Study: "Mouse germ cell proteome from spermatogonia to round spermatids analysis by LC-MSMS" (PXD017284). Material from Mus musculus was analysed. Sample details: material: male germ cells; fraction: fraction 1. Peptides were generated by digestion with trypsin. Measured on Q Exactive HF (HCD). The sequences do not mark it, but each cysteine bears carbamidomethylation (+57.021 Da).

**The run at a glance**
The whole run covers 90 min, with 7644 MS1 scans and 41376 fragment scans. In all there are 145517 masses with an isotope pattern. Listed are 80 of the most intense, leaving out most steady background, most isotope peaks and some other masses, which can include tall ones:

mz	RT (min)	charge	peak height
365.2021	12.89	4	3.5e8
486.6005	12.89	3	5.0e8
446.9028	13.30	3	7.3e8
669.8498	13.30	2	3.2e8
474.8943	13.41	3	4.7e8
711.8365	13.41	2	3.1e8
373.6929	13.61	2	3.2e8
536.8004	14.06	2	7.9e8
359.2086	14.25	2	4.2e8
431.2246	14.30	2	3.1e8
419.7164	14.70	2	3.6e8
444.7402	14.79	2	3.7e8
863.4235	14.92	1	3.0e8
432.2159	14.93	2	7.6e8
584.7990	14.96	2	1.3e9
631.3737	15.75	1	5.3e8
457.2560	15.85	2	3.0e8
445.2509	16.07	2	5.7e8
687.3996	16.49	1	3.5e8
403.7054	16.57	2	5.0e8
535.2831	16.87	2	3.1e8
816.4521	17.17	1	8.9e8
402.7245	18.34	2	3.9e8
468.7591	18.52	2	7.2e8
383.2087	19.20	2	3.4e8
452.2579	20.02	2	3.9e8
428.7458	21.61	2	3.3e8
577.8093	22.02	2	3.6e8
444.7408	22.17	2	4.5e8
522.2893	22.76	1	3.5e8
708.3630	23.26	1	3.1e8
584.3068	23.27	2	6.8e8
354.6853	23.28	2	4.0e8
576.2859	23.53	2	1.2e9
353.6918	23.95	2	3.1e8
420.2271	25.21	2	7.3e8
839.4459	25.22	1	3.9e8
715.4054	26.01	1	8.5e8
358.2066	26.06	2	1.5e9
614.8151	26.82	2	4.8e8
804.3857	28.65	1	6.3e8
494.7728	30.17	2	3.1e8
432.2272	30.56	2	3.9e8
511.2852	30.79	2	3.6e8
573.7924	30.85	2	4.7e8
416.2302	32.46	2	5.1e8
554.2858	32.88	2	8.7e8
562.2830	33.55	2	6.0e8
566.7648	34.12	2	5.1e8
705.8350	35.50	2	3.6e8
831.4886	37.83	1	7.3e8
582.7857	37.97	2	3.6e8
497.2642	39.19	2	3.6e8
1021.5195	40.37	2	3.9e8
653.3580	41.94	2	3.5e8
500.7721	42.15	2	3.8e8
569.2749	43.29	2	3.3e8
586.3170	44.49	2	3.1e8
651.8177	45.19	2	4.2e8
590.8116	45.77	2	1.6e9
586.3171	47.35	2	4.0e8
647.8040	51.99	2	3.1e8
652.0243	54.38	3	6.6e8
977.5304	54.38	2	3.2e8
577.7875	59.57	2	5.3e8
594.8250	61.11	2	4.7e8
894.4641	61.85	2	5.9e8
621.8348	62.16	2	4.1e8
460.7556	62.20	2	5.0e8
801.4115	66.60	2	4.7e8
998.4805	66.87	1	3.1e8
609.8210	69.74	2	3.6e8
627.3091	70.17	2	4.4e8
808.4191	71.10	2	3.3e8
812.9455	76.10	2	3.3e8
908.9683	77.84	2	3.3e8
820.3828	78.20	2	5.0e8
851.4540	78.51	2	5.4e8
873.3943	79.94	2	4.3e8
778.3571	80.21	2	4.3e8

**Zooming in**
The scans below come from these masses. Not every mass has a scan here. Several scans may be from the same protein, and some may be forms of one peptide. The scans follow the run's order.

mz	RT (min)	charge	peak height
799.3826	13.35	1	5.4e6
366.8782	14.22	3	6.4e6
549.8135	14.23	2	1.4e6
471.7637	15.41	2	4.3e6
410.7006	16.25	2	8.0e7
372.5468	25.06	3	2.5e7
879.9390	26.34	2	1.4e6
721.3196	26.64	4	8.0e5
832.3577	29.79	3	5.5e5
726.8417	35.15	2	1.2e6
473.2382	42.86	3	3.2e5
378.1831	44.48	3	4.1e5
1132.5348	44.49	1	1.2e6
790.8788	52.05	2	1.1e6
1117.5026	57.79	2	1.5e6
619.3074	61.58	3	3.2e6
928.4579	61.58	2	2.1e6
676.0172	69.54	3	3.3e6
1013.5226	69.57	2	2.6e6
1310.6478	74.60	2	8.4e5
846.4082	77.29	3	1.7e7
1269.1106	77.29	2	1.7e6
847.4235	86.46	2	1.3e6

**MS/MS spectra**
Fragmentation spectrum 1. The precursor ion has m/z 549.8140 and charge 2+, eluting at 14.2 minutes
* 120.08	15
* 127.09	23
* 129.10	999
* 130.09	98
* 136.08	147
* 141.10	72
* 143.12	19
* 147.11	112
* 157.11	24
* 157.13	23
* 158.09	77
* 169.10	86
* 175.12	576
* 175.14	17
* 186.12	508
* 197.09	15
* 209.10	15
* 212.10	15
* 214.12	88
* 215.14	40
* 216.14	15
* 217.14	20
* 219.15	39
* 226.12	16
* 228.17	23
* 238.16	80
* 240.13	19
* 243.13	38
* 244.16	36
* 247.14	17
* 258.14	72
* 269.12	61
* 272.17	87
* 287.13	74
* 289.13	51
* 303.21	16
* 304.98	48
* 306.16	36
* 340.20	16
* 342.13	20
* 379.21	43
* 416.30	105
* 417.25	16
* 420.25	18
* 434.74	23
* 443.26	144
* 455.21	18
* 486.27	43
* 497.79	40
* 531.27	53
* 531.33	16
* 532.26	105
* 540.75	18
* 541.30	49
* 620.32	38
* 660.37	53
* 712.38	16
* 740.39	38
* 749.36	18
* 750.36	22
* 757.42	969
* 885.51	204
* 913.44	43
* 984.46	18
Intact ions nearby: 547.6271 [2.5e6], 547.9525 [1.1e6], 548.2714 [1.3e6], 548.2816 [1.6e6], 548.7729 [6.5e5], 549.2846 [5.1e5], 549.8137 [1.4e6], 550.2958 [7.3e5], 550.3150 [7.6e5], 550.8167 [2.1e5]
Best candidate: NVKPEDIKR, very high
Annotation:
y1	175.12
y2	303.21
y3	416.30
y5	660.37
y6	757.42
y6(2+)	379.21
y7	885.51
y7(2+)	443.26
b2	214.12
y1-H2O	157.11
y1-NH3	158.09
y6-NH3	740.39
y7-NH3(2+)	434.74
b2-NH3	197.09
a2	186.12
precursor-NH3(2+)	541.30
VK internal	228.17
PED internal	342.13
PEDI internal	455.21

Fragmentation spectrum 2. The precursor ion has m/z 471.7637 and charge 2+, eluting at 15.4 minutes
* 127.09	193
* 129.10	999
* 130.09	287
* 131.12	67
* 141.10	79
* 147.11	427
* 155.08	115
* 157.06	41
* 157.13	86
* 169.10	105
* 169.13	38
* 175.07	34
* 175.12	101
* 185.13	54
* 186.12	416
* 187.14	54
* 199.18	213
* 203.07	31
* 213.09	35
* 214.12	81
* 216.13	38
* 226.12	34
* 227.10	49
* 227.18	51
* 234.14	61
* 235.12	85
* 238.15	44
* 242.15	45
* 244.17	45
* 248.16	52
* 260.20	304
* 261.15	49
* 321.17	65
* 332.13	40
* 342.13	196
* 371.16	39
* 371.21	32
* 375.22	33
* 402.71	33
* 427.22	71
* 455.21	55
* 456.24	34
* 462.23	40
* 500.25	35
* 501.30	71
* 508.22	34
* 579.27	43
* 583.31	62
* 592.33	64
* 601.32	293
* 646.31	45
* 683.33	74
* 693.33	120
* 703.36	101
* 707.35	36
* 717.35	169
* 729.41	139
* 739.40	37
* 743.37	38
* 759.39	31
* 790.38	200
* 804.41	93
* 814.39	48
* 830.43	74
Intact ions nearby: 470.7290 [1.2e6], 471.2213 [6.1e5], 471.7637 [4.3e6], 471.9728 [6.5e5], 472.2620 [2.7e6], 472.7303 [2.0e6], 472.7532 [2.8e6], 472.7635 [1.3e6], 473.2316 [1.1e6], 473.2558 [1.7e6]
Relative to scan 1, the neutral mass is about 156.10 Da lighter. The peaks in common include scan 1's b2. Moved by the same mass: that scan's y2 to 147.11 (y1 here), y3 to 260.20 (y2 here), y6 to 601.32 (y5 here), y7 to 729.41 (y6 here).
Best candidate: NVKPEDIK, very high
Annotation:
y1	147.11
y2	260.20
y3	375.22
y5	601.32
y6	729.41
b2	214.12
b6	683.33
y1-H2O	129.10
y1-NH3	130.09
y5-H2O	583.31
a2	186.12
PED internal	342.13
PEDI internal	455.21

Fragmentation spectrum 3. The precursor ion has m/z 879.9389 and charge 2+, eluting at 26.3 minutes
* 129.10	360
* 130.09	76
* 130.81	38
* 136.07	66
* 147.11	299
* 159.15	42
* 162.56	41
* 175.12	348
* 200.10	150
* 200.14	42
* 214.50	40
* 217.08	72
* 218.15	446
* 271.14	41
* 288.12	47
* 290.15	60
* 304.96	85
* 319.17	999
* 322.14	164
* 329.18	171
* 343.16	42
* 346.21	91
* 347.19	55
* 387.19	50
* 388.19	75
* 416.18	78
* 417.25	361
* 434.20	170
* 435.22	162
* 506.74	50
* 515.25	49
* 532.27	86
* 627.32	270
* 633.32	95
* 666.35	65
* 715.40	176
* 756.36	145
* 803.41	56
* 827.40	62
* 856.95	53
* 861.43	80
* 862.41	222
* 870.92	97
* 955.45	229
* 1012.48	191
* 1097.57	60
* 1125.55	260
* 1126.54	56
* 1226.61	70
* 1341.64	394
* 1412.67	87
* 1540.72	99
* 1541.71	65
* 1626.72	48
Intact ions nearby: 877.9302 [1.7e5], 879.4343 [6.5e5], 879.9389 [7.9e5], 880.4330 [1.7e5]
Best candidate: RQVQDEAQGLTDAQAK isolated at M+1, very high
Annotation:
y1	147.11
y2	218.15
y3	346.21
y4	417.25
y5	532.27
y6	633.32
y8	803.41
b5	627.32
b6	756.36
b7	827.40
b8	955.45
b9	1012.48
b9(2+)	506.74
b10	1125.55
b11	1226.61
b12	1341.64
b13	1412.67
b14	1540.72
y1-H2O	129.10
y1-NH3	130.09
y2-H2O	200.14
y3-NH3	329.18
y5-NH3	515.25
precursor-NH3(2+)	870.92
AQ internal	200.10
TD internal	217.08
AQA internal	271.14
TDA internal	288.12
VQD internal	343.16

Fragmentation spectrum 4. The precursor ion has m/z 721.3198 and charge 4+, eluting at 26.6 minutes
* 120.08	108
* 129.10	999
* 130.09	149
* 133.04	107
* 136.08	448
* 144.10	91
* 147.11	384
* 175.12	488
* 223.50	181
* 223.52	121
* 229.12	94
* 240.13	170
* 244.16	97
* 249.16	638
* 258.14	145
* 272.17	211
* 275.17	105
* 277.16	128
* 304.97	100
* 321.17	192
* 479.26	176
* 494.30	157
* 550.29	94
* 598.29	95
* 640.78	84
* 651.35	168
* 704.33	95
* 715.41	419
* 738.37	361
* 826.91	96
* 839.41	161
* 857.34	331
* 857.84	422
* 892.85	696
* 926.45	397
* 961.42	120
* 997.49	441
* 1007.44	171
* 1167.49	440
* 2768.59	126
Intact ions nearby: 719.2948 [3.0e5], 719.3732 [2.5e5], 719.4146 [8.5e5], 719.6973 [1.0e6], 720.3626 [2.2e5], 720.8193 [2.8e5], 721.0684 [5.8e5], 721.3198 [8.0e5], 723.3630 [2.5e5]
Best candidate: AGEKGESPACSDHESGNAVASTSTAGFQK isolated at M+2, high
Annotation:
y1	147.11
y2	275.17
y4	479.26
y4(2+)	240.13
y5	550.29
y6	651.35
y7	738.37
y8	839.41
y9	926.45
y10	997.49
b17(2+)	857.34
b18(2+)	892.85
y1-H2O	129.10
y1-NH3	130.09
y2-NH3	258.14
y15-H2O(2+)	704.33
F immonium	120.08
C(cam) immonium	133.04
b17(2+) M+1	857.84

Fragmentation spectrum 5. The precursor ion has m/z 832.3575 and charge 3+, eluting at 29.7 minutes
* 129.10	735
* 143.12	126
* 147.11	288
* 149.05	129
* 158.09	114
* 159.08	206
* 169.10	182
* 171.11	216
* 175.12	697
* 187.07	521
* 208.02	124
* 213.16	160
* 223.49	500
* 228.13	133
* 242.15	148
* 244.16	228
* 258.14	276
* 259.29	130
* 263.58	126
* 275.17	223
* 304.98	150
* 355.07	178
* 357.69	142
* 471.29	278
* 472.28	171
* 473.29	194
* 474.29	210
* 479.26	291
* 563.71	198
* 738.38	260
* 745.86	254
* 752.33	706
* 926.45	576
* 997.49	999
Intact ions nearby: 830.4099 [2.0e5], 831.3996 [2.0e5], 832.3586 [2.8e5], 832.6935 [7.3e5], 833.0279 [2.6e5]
Best candidate: GESPACSDHESGNAVASTSTAGFQK, high
Annotation:
y1	147.11
y2	275.17
y4	479.26
y7	738.38
y9	926.45
y10	997.49
b2	187.07
y1-H2O	129.10
y2-NH3	258.14
a2	159.08
AVA internal	242.15

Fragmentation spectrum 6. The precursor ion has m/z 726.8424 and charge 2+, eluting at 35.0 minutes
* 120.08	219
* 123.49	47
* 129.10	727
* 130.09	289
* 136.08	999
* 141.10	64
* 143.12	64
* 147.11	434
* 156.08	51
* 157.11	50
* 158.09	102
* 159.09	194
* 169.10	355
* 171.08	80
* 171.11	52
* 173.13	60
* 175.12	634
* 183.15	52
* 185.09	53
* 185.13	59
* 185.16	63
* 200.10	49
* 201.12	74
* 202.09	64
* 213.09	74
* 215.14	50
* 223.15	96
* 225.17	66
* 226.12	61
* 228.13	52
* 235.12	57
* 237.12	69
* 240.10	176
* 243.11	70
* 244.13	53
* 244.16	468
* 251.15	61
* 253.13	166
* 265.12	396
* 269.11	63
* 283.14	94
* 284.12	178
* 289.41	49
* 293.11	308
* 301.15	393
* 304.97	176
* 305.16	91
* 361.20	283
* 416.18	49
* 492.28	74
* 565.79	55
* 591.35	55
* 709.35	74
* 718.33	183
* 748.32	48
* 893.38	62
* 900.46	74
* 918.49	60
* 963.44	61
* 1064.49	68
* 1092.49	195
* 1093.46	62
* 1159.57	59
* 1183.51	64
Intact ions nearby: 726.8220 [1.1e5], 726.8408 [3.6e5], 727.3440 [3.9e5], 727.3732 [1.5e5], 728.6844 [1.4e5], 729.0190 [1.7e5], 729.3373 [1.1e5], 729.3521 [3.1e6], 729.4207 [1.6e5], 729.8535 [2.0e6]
Best candidate: RLYGTNEEEWR, very high
Annotation:
y1	175.12
y2	361.20
y5	748.32
y9	1183.51
b8	963.44
b9	1092.49
y1-H2O	157.11
y1-NH3	158.09
a9	1064.49
precursor-NH3(2+)	718.33
Y immonium	136.08
W immonium	159.09

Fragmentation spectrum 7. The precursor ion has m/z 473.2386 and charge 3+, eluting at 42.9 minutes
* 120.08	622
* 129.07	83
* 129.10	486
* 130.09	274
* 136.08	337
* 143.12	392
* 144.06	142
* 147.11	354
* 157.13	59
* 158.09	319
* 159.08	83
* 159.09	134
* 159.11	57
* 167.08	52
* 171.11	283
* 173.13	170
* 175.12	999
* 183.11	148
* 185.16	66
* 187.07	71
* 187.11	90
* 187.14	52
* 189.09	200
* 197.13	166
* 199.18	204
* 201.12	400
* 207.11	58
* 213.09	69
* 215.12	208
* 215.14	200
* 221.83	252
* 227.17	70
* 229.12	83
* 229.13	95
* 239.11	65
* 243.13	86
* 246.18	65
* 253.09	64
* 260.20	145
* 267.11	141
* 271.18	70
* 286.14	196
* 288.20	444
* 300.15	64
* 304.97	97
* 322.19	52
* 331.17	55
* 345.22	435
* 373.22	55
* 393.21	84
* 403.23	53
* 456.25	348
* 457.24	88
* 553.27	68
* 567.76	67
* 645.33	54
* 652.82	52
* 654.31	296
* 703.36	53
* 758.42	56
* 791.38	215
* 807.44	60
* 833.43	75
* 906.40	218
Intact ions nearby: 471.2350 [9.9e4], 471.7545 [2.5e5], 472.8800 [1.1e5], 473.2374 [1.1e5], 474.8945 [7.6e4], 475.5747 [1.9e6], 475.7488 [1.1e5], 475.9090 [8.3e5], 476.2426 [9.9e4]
Best candidate: LGIDIDHTQSYR, very high
Annotation:
y1	175.12
y4	553.27
y5	654.31
y6	791.38
y7	906.40
y9(2+)	567.76
y11(2+)	652.82
b2	171.11
y1-NH3	158.09
a2	143.12
GID internal	286.14
Y immonium	136.08

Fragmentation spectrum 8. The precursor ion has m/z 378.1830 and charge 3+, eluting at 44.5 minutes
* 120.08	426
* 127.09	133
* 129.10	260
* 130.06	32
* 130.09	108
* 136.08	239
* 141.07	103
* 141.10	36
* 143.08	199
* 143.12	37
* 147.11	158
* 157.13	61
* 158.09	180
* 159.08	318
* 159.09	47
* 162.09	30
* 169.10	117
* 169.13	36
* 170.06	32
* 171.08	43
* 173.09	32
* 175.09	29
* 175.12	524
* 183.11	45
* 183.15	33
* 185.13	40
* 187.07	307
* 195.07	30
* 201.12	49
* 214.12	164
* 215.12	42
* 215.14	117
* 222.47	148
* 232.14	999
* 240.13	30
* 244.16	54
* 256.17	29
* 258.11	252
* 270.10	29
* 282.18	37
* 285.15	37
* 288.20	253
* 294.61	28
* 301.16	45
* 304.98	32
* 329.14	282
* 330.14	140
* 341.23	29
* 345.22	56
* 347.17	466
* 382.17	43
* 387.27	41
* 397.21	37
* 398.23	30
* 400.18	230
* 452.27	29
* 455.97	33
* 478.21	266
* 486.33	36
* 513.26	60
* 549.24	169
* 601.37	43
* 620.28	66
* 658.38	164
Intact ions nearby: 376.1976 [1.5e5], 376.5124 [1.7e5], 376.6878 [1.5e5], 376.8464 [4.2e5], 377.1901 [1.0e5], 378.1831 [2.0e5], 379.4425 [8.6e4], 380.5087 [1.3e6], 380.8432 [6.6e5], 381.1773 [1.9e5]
Best candidate: DAAAALAAMN[Deamidated]GR, very high
Annotation:
y1	175.12
y2	232.14
y3	347.17
y4	478.21
y5	549.24
y6	620.28
b2	187.07
b3	258.11
b4	329.14
b5	400.18
b6	513.26
y1-NH3	158.09
y2-NH3	215.12
y3-NH3	330.14
b5-H2O	382.17
a2	159.08
AA internal	143.08
AL-CO internal	157.13
AL internal	185.13
AAA internal	214.12
AAL internal	256.17
AAAA internal	285.15

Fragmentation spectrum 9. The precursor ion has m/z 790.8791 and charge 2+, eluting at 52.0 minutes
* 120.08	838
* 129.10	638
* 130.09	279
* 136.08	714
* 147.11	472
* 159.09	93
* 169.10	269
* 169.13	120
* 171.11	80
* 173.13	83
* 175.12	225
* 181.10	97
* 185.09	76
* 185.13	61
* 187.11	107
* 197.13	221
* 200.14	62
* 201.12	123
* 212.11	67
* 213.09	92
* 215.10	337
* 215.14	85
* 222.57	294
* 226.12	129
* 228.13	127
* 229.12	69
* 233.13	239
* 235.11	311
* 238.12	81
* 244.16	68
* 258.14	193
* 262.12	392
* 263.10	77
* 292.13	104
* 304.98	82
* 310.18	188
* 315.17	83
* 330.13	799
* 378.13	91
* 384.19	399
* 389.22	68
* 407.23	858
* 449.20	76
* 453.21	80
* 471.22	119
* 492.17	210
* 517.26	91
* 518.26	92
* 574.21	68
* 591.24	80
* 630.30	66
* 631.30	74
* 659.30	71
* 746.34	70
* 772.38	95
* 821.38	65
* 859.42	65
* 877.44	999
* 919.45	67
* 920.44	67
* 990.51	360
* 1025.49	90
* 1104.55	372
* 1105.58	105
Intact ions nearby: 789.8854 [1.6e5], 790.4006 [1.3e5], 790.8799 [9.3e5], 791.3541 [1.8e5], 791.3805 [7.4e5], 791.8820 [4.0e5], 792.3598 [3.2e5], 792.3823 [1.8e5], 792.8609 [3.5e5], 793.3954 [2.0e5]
Best candidate: VN[Deamidated]DFNLSPGTQPYK, very high
Annotation:
y1	147.11
y2	310.18
y3	407.23
y8	877.44
b2	215.10
b3	330.13
b5	591.24
y1-H2O	129.10
y1-NH3	130.09
y4-NH3	518.26
y8-H2O	859.42
b5-NH3	574.21
a2	187.11
LS-CO internal	173.13
SP internal	185.09
NL-CO internal	200.14
LS internal	201.12
QP internal	226.12
NL internal	228.13
DF-CO internal	235.11
FN internal	262.12
DF internal	263.10
NLS internal	315.17
N[Deamidated]DF internal	378.13
PGTQ internal	384.19
N[Deamidated]DFN internal	492.17
F immonium	120.08
Y immonium	136.08

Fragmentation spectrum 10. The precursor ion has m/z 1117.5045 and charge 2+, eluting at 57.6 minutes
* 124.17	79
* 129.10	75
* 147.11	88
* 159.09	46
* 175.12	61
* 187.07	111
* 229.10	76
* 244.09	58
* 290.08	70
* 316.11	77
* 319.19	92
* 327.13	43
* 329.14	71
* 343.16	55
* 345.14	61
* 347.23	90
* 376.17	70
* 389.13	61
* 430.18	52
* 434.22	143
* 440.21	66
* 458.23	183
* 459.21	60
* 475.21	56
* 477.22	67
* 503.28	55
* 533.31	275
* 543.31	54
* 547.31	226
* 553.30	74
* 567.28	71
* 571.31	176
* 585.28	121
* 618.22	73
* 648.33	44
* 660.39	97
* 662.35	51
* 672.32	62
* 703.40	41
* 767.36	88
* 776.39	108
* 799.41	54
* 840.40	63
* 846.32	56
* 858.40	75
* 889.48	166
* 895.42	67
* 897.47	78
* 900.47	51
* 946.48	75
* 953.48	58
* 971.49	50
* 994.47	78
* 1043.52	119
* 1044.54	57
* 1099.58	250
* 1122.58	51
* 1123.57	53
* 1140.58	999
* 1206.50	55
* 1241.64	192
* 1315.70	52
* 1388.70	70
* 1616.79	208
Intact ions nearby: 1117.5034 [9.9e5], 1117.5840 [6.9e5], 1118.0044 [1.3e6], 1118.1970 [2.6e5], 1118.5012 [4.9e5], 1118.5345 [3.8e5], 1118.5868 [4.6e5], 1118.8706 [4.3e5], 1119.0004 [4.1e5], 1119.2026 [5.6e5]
Best candidate: AAGEECPMFTPPGGETVEQVK, very high
Annotation:
y1	147.11
y4	503.28
y6	703.40
y9	946.48
y11	1140.58
y12	1241.64
y13	1388.70
y15	1616.79
b4	329.14
b6	618.22
b8	846.32
y1-H2O	129.10
y11-H2O	1122.58
y11-NH3	1123.57
GGE internal	244.09
GEE internal	316.11
GGET internal	345.14
PMF internal	376.17
CPM internal	389.13
ETVE internal	459.21
PMFT internal	477.22

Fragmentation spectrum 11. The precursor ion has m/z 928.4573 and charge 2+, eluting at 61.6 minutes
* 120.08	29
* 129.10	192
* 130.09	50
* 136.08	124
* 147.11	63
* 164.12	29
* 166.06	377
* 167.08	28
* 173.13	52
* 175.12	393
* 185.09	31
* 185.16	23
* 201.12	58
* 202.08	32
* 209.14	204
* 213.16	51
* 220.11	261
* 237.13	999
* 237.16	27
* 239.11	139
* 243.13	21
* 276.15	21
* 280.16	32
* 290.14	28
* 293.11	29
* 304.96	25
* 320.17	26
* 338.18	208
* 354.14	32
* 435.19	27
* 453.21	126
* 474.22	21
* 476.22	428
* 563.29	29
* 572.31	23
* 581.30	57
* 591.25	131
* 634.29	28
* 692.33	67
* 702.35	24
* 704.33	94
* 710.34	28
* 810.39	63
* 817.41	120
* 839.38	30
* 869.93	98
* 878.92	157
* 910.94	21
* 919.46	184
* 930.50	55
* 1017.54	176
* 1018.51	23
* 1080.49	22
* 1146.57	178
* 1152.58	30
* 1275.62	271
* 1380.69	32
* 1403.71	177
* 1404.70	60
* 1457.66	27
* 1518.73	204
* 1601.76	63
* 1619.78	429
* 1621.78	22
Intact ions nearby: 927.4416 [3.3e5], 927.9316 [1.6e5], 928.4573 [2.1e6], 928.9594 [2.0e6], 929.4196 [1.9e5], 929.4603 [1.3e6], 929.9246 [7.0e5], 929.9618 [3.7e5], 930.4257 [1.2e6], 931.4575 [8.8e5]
Best candidate: VHTDKEESLLLDWDR, very high
Annotation:
y1	175.12
y2	290.14
y3	476.22
y4	591.25
y5	704.33
y6	817.41
y7	930.50
y8	1017.54
y9	1146.57
y10	1275.62
y11	1403.71
y11(2+)	702.35
y12	1518.73
y13	1619.78
y13(2+)	810.39
y14(2+)	878.92
b2	237.13
b3	338.18
b4	453.21
b5	581.30
b6	710.34
b7	839.38
b10	1152.58
b12	1380.69
y13-H2O	1601.76
y14-H2O(2+)	869.93
b3-H2O	320.17
b4-H2O	435.19
b5-H2O	563.29
b6-H2O	692.33
a2	209.14
precursor-H2O(2+)	919.46
SL-CO internal	173.13
SL internal	201.12
HT internal	239.11
HTD internal	354.14

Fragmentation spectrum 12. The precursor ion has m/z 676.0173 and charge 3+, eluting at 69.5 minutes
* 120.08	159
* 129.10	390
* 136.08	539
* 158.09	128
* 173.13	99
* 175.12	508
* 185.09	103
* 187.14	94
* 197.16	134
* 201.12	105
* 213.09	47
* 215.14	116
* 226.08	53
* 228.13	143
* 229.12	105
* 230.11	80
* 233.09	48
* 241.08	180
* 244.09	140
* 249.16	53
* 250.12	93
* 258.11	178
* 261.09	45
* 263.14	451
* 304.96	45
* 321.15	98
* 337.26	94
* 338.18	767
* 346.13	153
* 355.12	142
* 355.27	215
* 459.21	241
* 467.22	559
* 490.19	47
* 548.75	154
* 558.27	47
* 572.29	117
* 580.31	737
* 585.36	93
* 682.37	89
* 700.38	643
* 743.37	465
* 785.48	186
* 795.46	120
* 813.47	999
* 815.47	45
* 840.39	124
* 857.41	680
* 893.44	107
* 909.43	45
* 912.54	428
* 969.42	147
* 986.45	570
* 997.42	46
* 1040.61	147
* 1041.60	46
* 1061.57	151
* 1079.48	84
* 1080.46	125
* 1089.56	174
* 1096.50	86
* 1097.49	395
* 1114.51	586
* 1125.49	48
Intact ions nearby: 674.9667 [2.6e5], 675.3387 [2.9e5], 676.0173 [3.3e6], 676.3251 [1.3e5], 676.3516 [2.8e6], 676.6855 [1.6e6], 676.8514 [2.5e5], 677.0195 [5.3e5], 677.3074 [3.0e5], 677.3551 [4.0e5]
Best candidate: KLITEDLVQENYLEYR, very high
Annotation:
y1	175.12
y2	338.18
y3	467.22
y4	580.31
y5	743.37
y6	857.41
y7	986.45
y8	1114.51
b3	355.27
b5	585.36
b6	700.38
b7	813.47
b8	912.54
y1-NH3	158.09
y2-NH3	321.15
y6-NH3	840.39
y7-NH3	969.42
y8-H2O	1096.50
y8-NH3	1097.49
y8-H2O(2+)	548.75
b3-H2O	337.26
b6-H2O	682.37
b7-H2O	795.46
a7	785.48
IT-CO internal	187.14
DL-CO internal	201.12
IT internal	215.14
EN-H2O internal	226.08
VQ internal	228.13
DL internal	229.12
QE-CO internal	230.11
EN internal	244.09
QE internal	258.11
TED internal	346.13
ITED internal	459.21
Y immonium	136.08

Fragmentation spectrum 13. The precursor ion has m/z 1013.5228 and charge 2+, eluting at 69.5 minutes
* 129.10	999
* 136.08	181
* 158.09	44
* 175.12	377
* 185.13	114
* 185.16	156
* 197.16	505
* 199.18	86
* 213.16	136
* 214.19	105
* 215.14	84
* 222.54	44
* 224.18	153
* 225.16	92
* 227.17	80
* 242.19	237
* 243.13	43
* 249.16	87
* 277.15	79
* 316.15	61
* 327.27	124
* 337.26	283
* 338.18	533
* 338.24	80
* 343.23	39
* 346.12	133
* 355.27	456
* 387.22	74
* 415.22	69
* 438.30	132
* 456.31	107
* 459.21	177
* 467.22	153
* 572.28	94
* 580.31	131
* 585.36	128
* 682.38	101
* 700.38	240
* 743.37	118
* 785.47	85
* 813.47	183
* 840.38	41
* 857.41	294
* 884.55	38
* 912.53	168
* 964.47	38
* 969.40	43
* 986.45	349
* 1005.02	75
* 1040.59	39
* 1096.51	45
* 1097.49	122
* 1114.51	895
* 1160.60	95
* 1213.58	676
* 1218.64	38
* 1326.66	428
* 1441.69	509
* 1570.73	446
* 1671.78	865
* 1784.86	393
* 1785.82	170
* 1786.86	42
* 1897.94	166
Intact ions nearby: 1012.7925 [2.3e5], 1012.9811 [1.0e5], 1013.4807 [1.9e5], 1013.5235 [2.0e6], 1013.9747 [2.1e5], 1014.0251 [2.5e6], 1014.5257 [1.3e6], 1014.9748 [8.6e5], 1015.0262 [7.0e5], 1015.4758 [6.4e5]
Same neutral mass as scan 12, in a different charge state and at about the same time. The peaks in common include scan 12's y1, y2, y3, y4, y5, y6, y7 and y8.
Best candidate: KLITEDLVQENYLEYR, very high
Annotation:
y1	175.12
y2	338.18
y3	467.22
y4	580.31
y5	743.37
y6	857.41
y7	986.45
y8	1114.51
y9	1213.58
y10	1326.66
y11	1441.69
y12	1570.73
y13	1671.78
y14	1784.86
y15	1897.94
b2	242.19
b3	355.27
b4	456.31
b5	585.36
b6	700.38
b7	813.47
b8	912.53
b9	1040.59
y1-NH3	158.09
y6-NH3	840.38
y8-H2O	1096.51
y8-NH3	1097.49
b2-H2O	224.18
b2-NH3	225.16
b3-H2O	337.26
b4-H2O	438.30
b6-H2O	682.38
a2	214.19
a3	327.27
a7	785.47
precursor-NH3(2+)	1005.02
LV-CO internal	185.16
LI-CO internal	199.18
LV internal	213.16
IT internal	215.14
LI internal	227.17
LE internal	243.13
YL-CO internal	249.16
YL internal	277.15
TED internal	346.12
ITED internal	459.21
Y immonium	136.08

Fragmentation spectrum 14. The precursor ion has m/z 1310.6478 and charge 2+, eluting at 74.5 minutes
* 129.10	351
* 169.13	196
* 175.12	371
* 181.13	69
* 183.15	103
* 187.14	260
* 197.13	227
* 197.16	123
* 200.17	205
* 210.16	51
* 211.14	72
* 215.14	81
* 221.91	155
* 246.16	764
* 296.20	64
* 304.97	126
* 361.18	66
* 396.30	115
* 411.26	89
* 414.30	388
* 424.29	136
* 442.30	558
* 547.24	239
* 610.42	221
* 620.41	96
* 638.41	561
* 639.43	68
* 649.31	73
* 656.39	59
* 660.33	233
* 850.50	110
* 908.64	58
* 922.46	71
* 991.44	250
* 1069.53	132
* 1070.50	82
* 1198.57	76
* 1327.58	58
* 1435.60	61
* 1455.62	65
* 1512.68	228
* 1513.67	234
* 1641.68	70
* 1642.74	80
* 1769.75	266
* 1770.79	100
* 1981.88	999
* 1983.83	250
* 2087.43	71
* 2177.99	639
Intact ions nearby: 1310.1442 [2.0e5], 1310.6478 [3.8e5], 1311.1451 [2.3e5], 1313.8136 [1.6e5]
Best candidate: KVTLPVPDQEGQEEFYVLGEDAR isolated at M+1, very high
Annotation:
y1	175.12
y2	246.16
y3	361.18
y5	547.24
y6	660.33
y8	922.46
y9	1069.53
y10	1198.57
y13	1512.68
y17	1981.88
y17(2+)	991.44
y19	2177.99
b4	442.30
b6	638.41
b8	850.50
b2-H2O	210.16
b2-NH3	211.14
b4-H2O	424.29
b6-H2O	620.41
a2	200.17
a4	414.30
a6	610.42
PV-CO internal	169.13
TL-CO internal	187.14
PV internal	197.13
TL internal	215.14
VTLP internal	411.26
y13 M+1	1513.67

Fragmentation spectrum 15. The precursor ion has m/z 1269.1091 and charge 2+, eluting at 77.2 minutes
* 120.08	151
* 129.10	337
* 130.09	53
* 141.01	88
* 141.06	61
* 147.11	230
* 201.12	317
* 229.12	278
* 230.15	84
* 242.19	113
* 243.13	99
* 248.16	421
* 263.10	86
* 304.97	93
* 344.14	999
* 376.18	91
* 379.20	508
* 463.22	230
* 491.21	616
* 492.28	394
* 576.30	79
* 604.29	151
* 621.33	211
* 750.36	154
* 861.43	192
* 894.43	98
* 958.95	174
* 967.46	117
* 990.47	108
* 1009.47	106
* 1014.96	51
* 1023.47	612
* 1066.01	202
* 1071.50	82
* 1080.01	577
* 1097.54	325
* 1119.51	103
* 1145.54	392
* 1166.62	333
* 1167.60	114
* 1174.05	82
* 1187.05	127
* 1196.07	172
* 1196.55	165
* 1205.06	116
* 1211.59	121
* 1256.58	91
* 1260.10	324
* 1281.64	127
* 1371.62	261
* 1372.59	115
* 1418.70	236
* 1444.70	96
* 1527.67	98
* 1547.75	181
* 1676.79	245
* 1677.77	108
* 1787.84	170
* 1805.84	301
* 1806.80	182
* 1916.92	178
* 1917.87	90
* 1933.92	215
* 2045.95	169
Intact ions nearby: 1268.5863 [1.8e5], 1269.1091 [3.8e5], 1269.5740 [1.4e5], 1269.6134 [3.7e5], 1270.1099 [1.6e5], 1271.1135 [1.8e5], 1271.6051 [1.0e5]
Best candidate: DIDFLKEEEHDRFLEEIMTK, very high
Annotation:
y1	147.11
y2	248.16
y3	379.20
y4	492.28
y5	621.33
y6	750.36
y9	1166.62
y10	1281.64
y11	1418.70
y12	1547.75
y13	1676.79
y14	1805.84
y15	1933.92
y15(2+)	967.46
y17(2+)	1097.54
y19(2+)	1211.59
b2	229.12
b3	344.14
b4	491.21
b5	604.29
b7	861.43
b8	990.47
b9	1119.51
b10	1256.58
b11	1371.62
b14	1787.84
b14(2+)	894.43
b15	1916.92
b15(2+)	958.95
b16	2045.95
b16(2+)	1023.47
b17(2+)	1080.01
b18(2+)	1145.54
b19(2+)	1196.07
y1-H2O	129.10
y1-NH3	130.09
y2-H2O	230.15
b16-NH3(2+)	1014.96
b17-NH3(2+)	1071.50
b19-H2O(2+)	1187.05
a2	201.12
a4	463.22
a5	576.30
precursor-H2O(2+)	1260.10
LK internal	242.19
LE internal	243.13
DF internal	263.10
IDF internal	376.18
F immonium	120.08

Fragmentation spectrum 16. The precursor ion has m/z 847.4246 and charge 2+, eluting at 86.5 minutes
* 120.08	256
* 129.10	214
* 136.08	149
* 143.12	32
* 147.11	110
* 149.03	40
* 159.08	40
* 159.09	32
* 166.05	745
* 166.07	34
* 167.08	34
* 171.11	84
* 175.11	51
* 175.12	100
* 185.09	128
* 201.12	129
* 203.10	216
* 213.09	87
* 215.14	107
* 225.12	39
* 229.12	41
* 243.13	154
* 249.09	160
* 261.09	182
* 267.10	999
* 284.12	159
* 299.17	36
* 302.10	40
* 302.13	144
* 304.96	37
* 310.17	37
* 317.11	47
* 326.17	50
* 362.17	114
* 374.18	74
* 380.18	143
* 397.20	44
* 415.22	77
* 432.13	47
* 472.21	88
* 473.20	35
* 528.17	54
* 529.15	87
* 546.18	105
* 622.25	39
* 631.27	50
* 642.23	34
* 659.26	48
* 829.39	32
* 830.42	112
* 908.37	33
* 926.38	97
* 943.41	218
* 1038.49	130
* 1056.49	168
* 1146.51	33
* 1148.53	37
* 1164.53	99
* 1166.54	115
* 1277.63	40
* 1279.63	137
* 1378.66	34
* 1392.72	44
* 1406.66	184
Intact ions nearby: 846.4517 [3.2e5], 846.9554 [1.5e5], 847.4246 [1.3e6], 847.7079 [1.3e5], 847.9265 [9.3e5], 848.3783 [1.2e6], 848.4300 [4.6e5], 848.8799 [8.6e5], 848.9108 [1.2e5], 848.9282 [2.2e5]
Best candidate: ETALLQELEDLELGV with a sodium ion in place of a proton (+21.982 Da) (unlocalised), high
Annotation:
y2	175.11
y9	1038.49
y10	1166.54
y11	1279.63
y12	1392.72
b3	302.13
b4	415.22
b10	1164.53
b11	1277.63
b12	1406.66
y10-H2O	1148.53
b2-H2O	213.09
b3-H2O	284.12
b4-H2O	397.20
b10-H2O	1146.51
a2	203.10
a12	1378.66

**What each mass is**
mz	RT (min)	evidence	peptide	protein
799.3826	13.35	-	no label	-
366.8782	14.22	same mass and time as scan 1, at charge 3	NVKPEDIKR	Pmpca
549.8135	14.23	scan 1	NVKPEDIKR	Pmpca
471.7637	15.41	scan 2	NVKPEDIK	Pmpca
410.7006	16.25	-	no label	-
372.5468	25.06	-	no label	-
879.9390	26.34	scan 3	RQVQDEAQGLTDAQAK isolated at M+1	MCG1035416 (A0ABJ3HKR0)
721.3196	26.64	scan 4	AGEKGESPACSDHESGNAVASTSTAGFQK isolated at M+2	MCG1035416 (A0ABJ3HKR0)
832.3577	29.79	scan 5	GESPACSDHESGNAVASTSTAGFQK	MCG1035416 (A0ABJ3HKR0)
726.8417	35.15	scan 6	RLYGTNEEEWR	Ctsl
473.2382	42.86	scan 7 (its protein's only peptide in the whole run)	LGIDIDHTQSYR	Spen (rests on one peptide)
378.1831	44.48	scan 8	DAAAALAAMN[Deamidated]GR	Tial1
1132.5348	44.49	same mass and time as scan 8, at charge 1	DAAAALAAMN[Deamidated]GR	Tial1
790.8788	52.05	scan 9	VN[Deamidated]DFNLSPGTQPYK	Eif2a
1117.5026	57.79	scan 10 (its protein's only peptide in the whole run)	AAGEECPMFTPPGGETVEQVK	Tigar (rests on one peptide)
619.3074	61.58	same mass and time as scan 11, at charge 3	VHTDKEESLLLDWDR	Top3b
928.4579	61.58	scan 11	VHTDKEESLLLDWDR	Top3b
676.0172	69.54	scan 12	KLITEDLVQENYLEYR	MCG1035416 (A0ABJ3HKR0)
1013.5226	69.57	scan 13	KLITEDLVQENYLEYR	MCG1035416 (A0ABJ3HKR0)
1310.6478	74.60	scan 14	KVTLPVPDQEGQEEFYVLGEDAR isolated at M+1	Ubxn6
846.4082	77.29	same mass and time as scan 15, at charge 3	DIDFLKEEEHDRFLEEIMTK	Impdh2
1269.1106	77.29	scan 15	DIDFLKEEEHDRFLEEIMTK	Impdh2
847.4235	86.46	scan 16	ETALLQELEDLELGV + a sodium ion in place of a proton (+21.982 Da) (site open)	Eif2a

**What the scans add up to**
- Scans 1 and 2: 2 peptides of Mitochondrial-processing peptidase subunit alpha (Pmpca, Q9DC61). These scans cover residues 470-478 of its 524 residues.
- Scans 3, 4, 5, 12 and 13: 4 peptides of MCG1035416 (mCG_1035416, A0ABJ3HKR0). These scans cover residues 16-60 and 241-256 of its 340 residues.
- Scans 9 and 16: 2 peptides of Eukaryotic translation initiation factor 2A (Eif2a, Q8BJW6). These scans cover residues 170-183 and 567-581 of its 581 residues.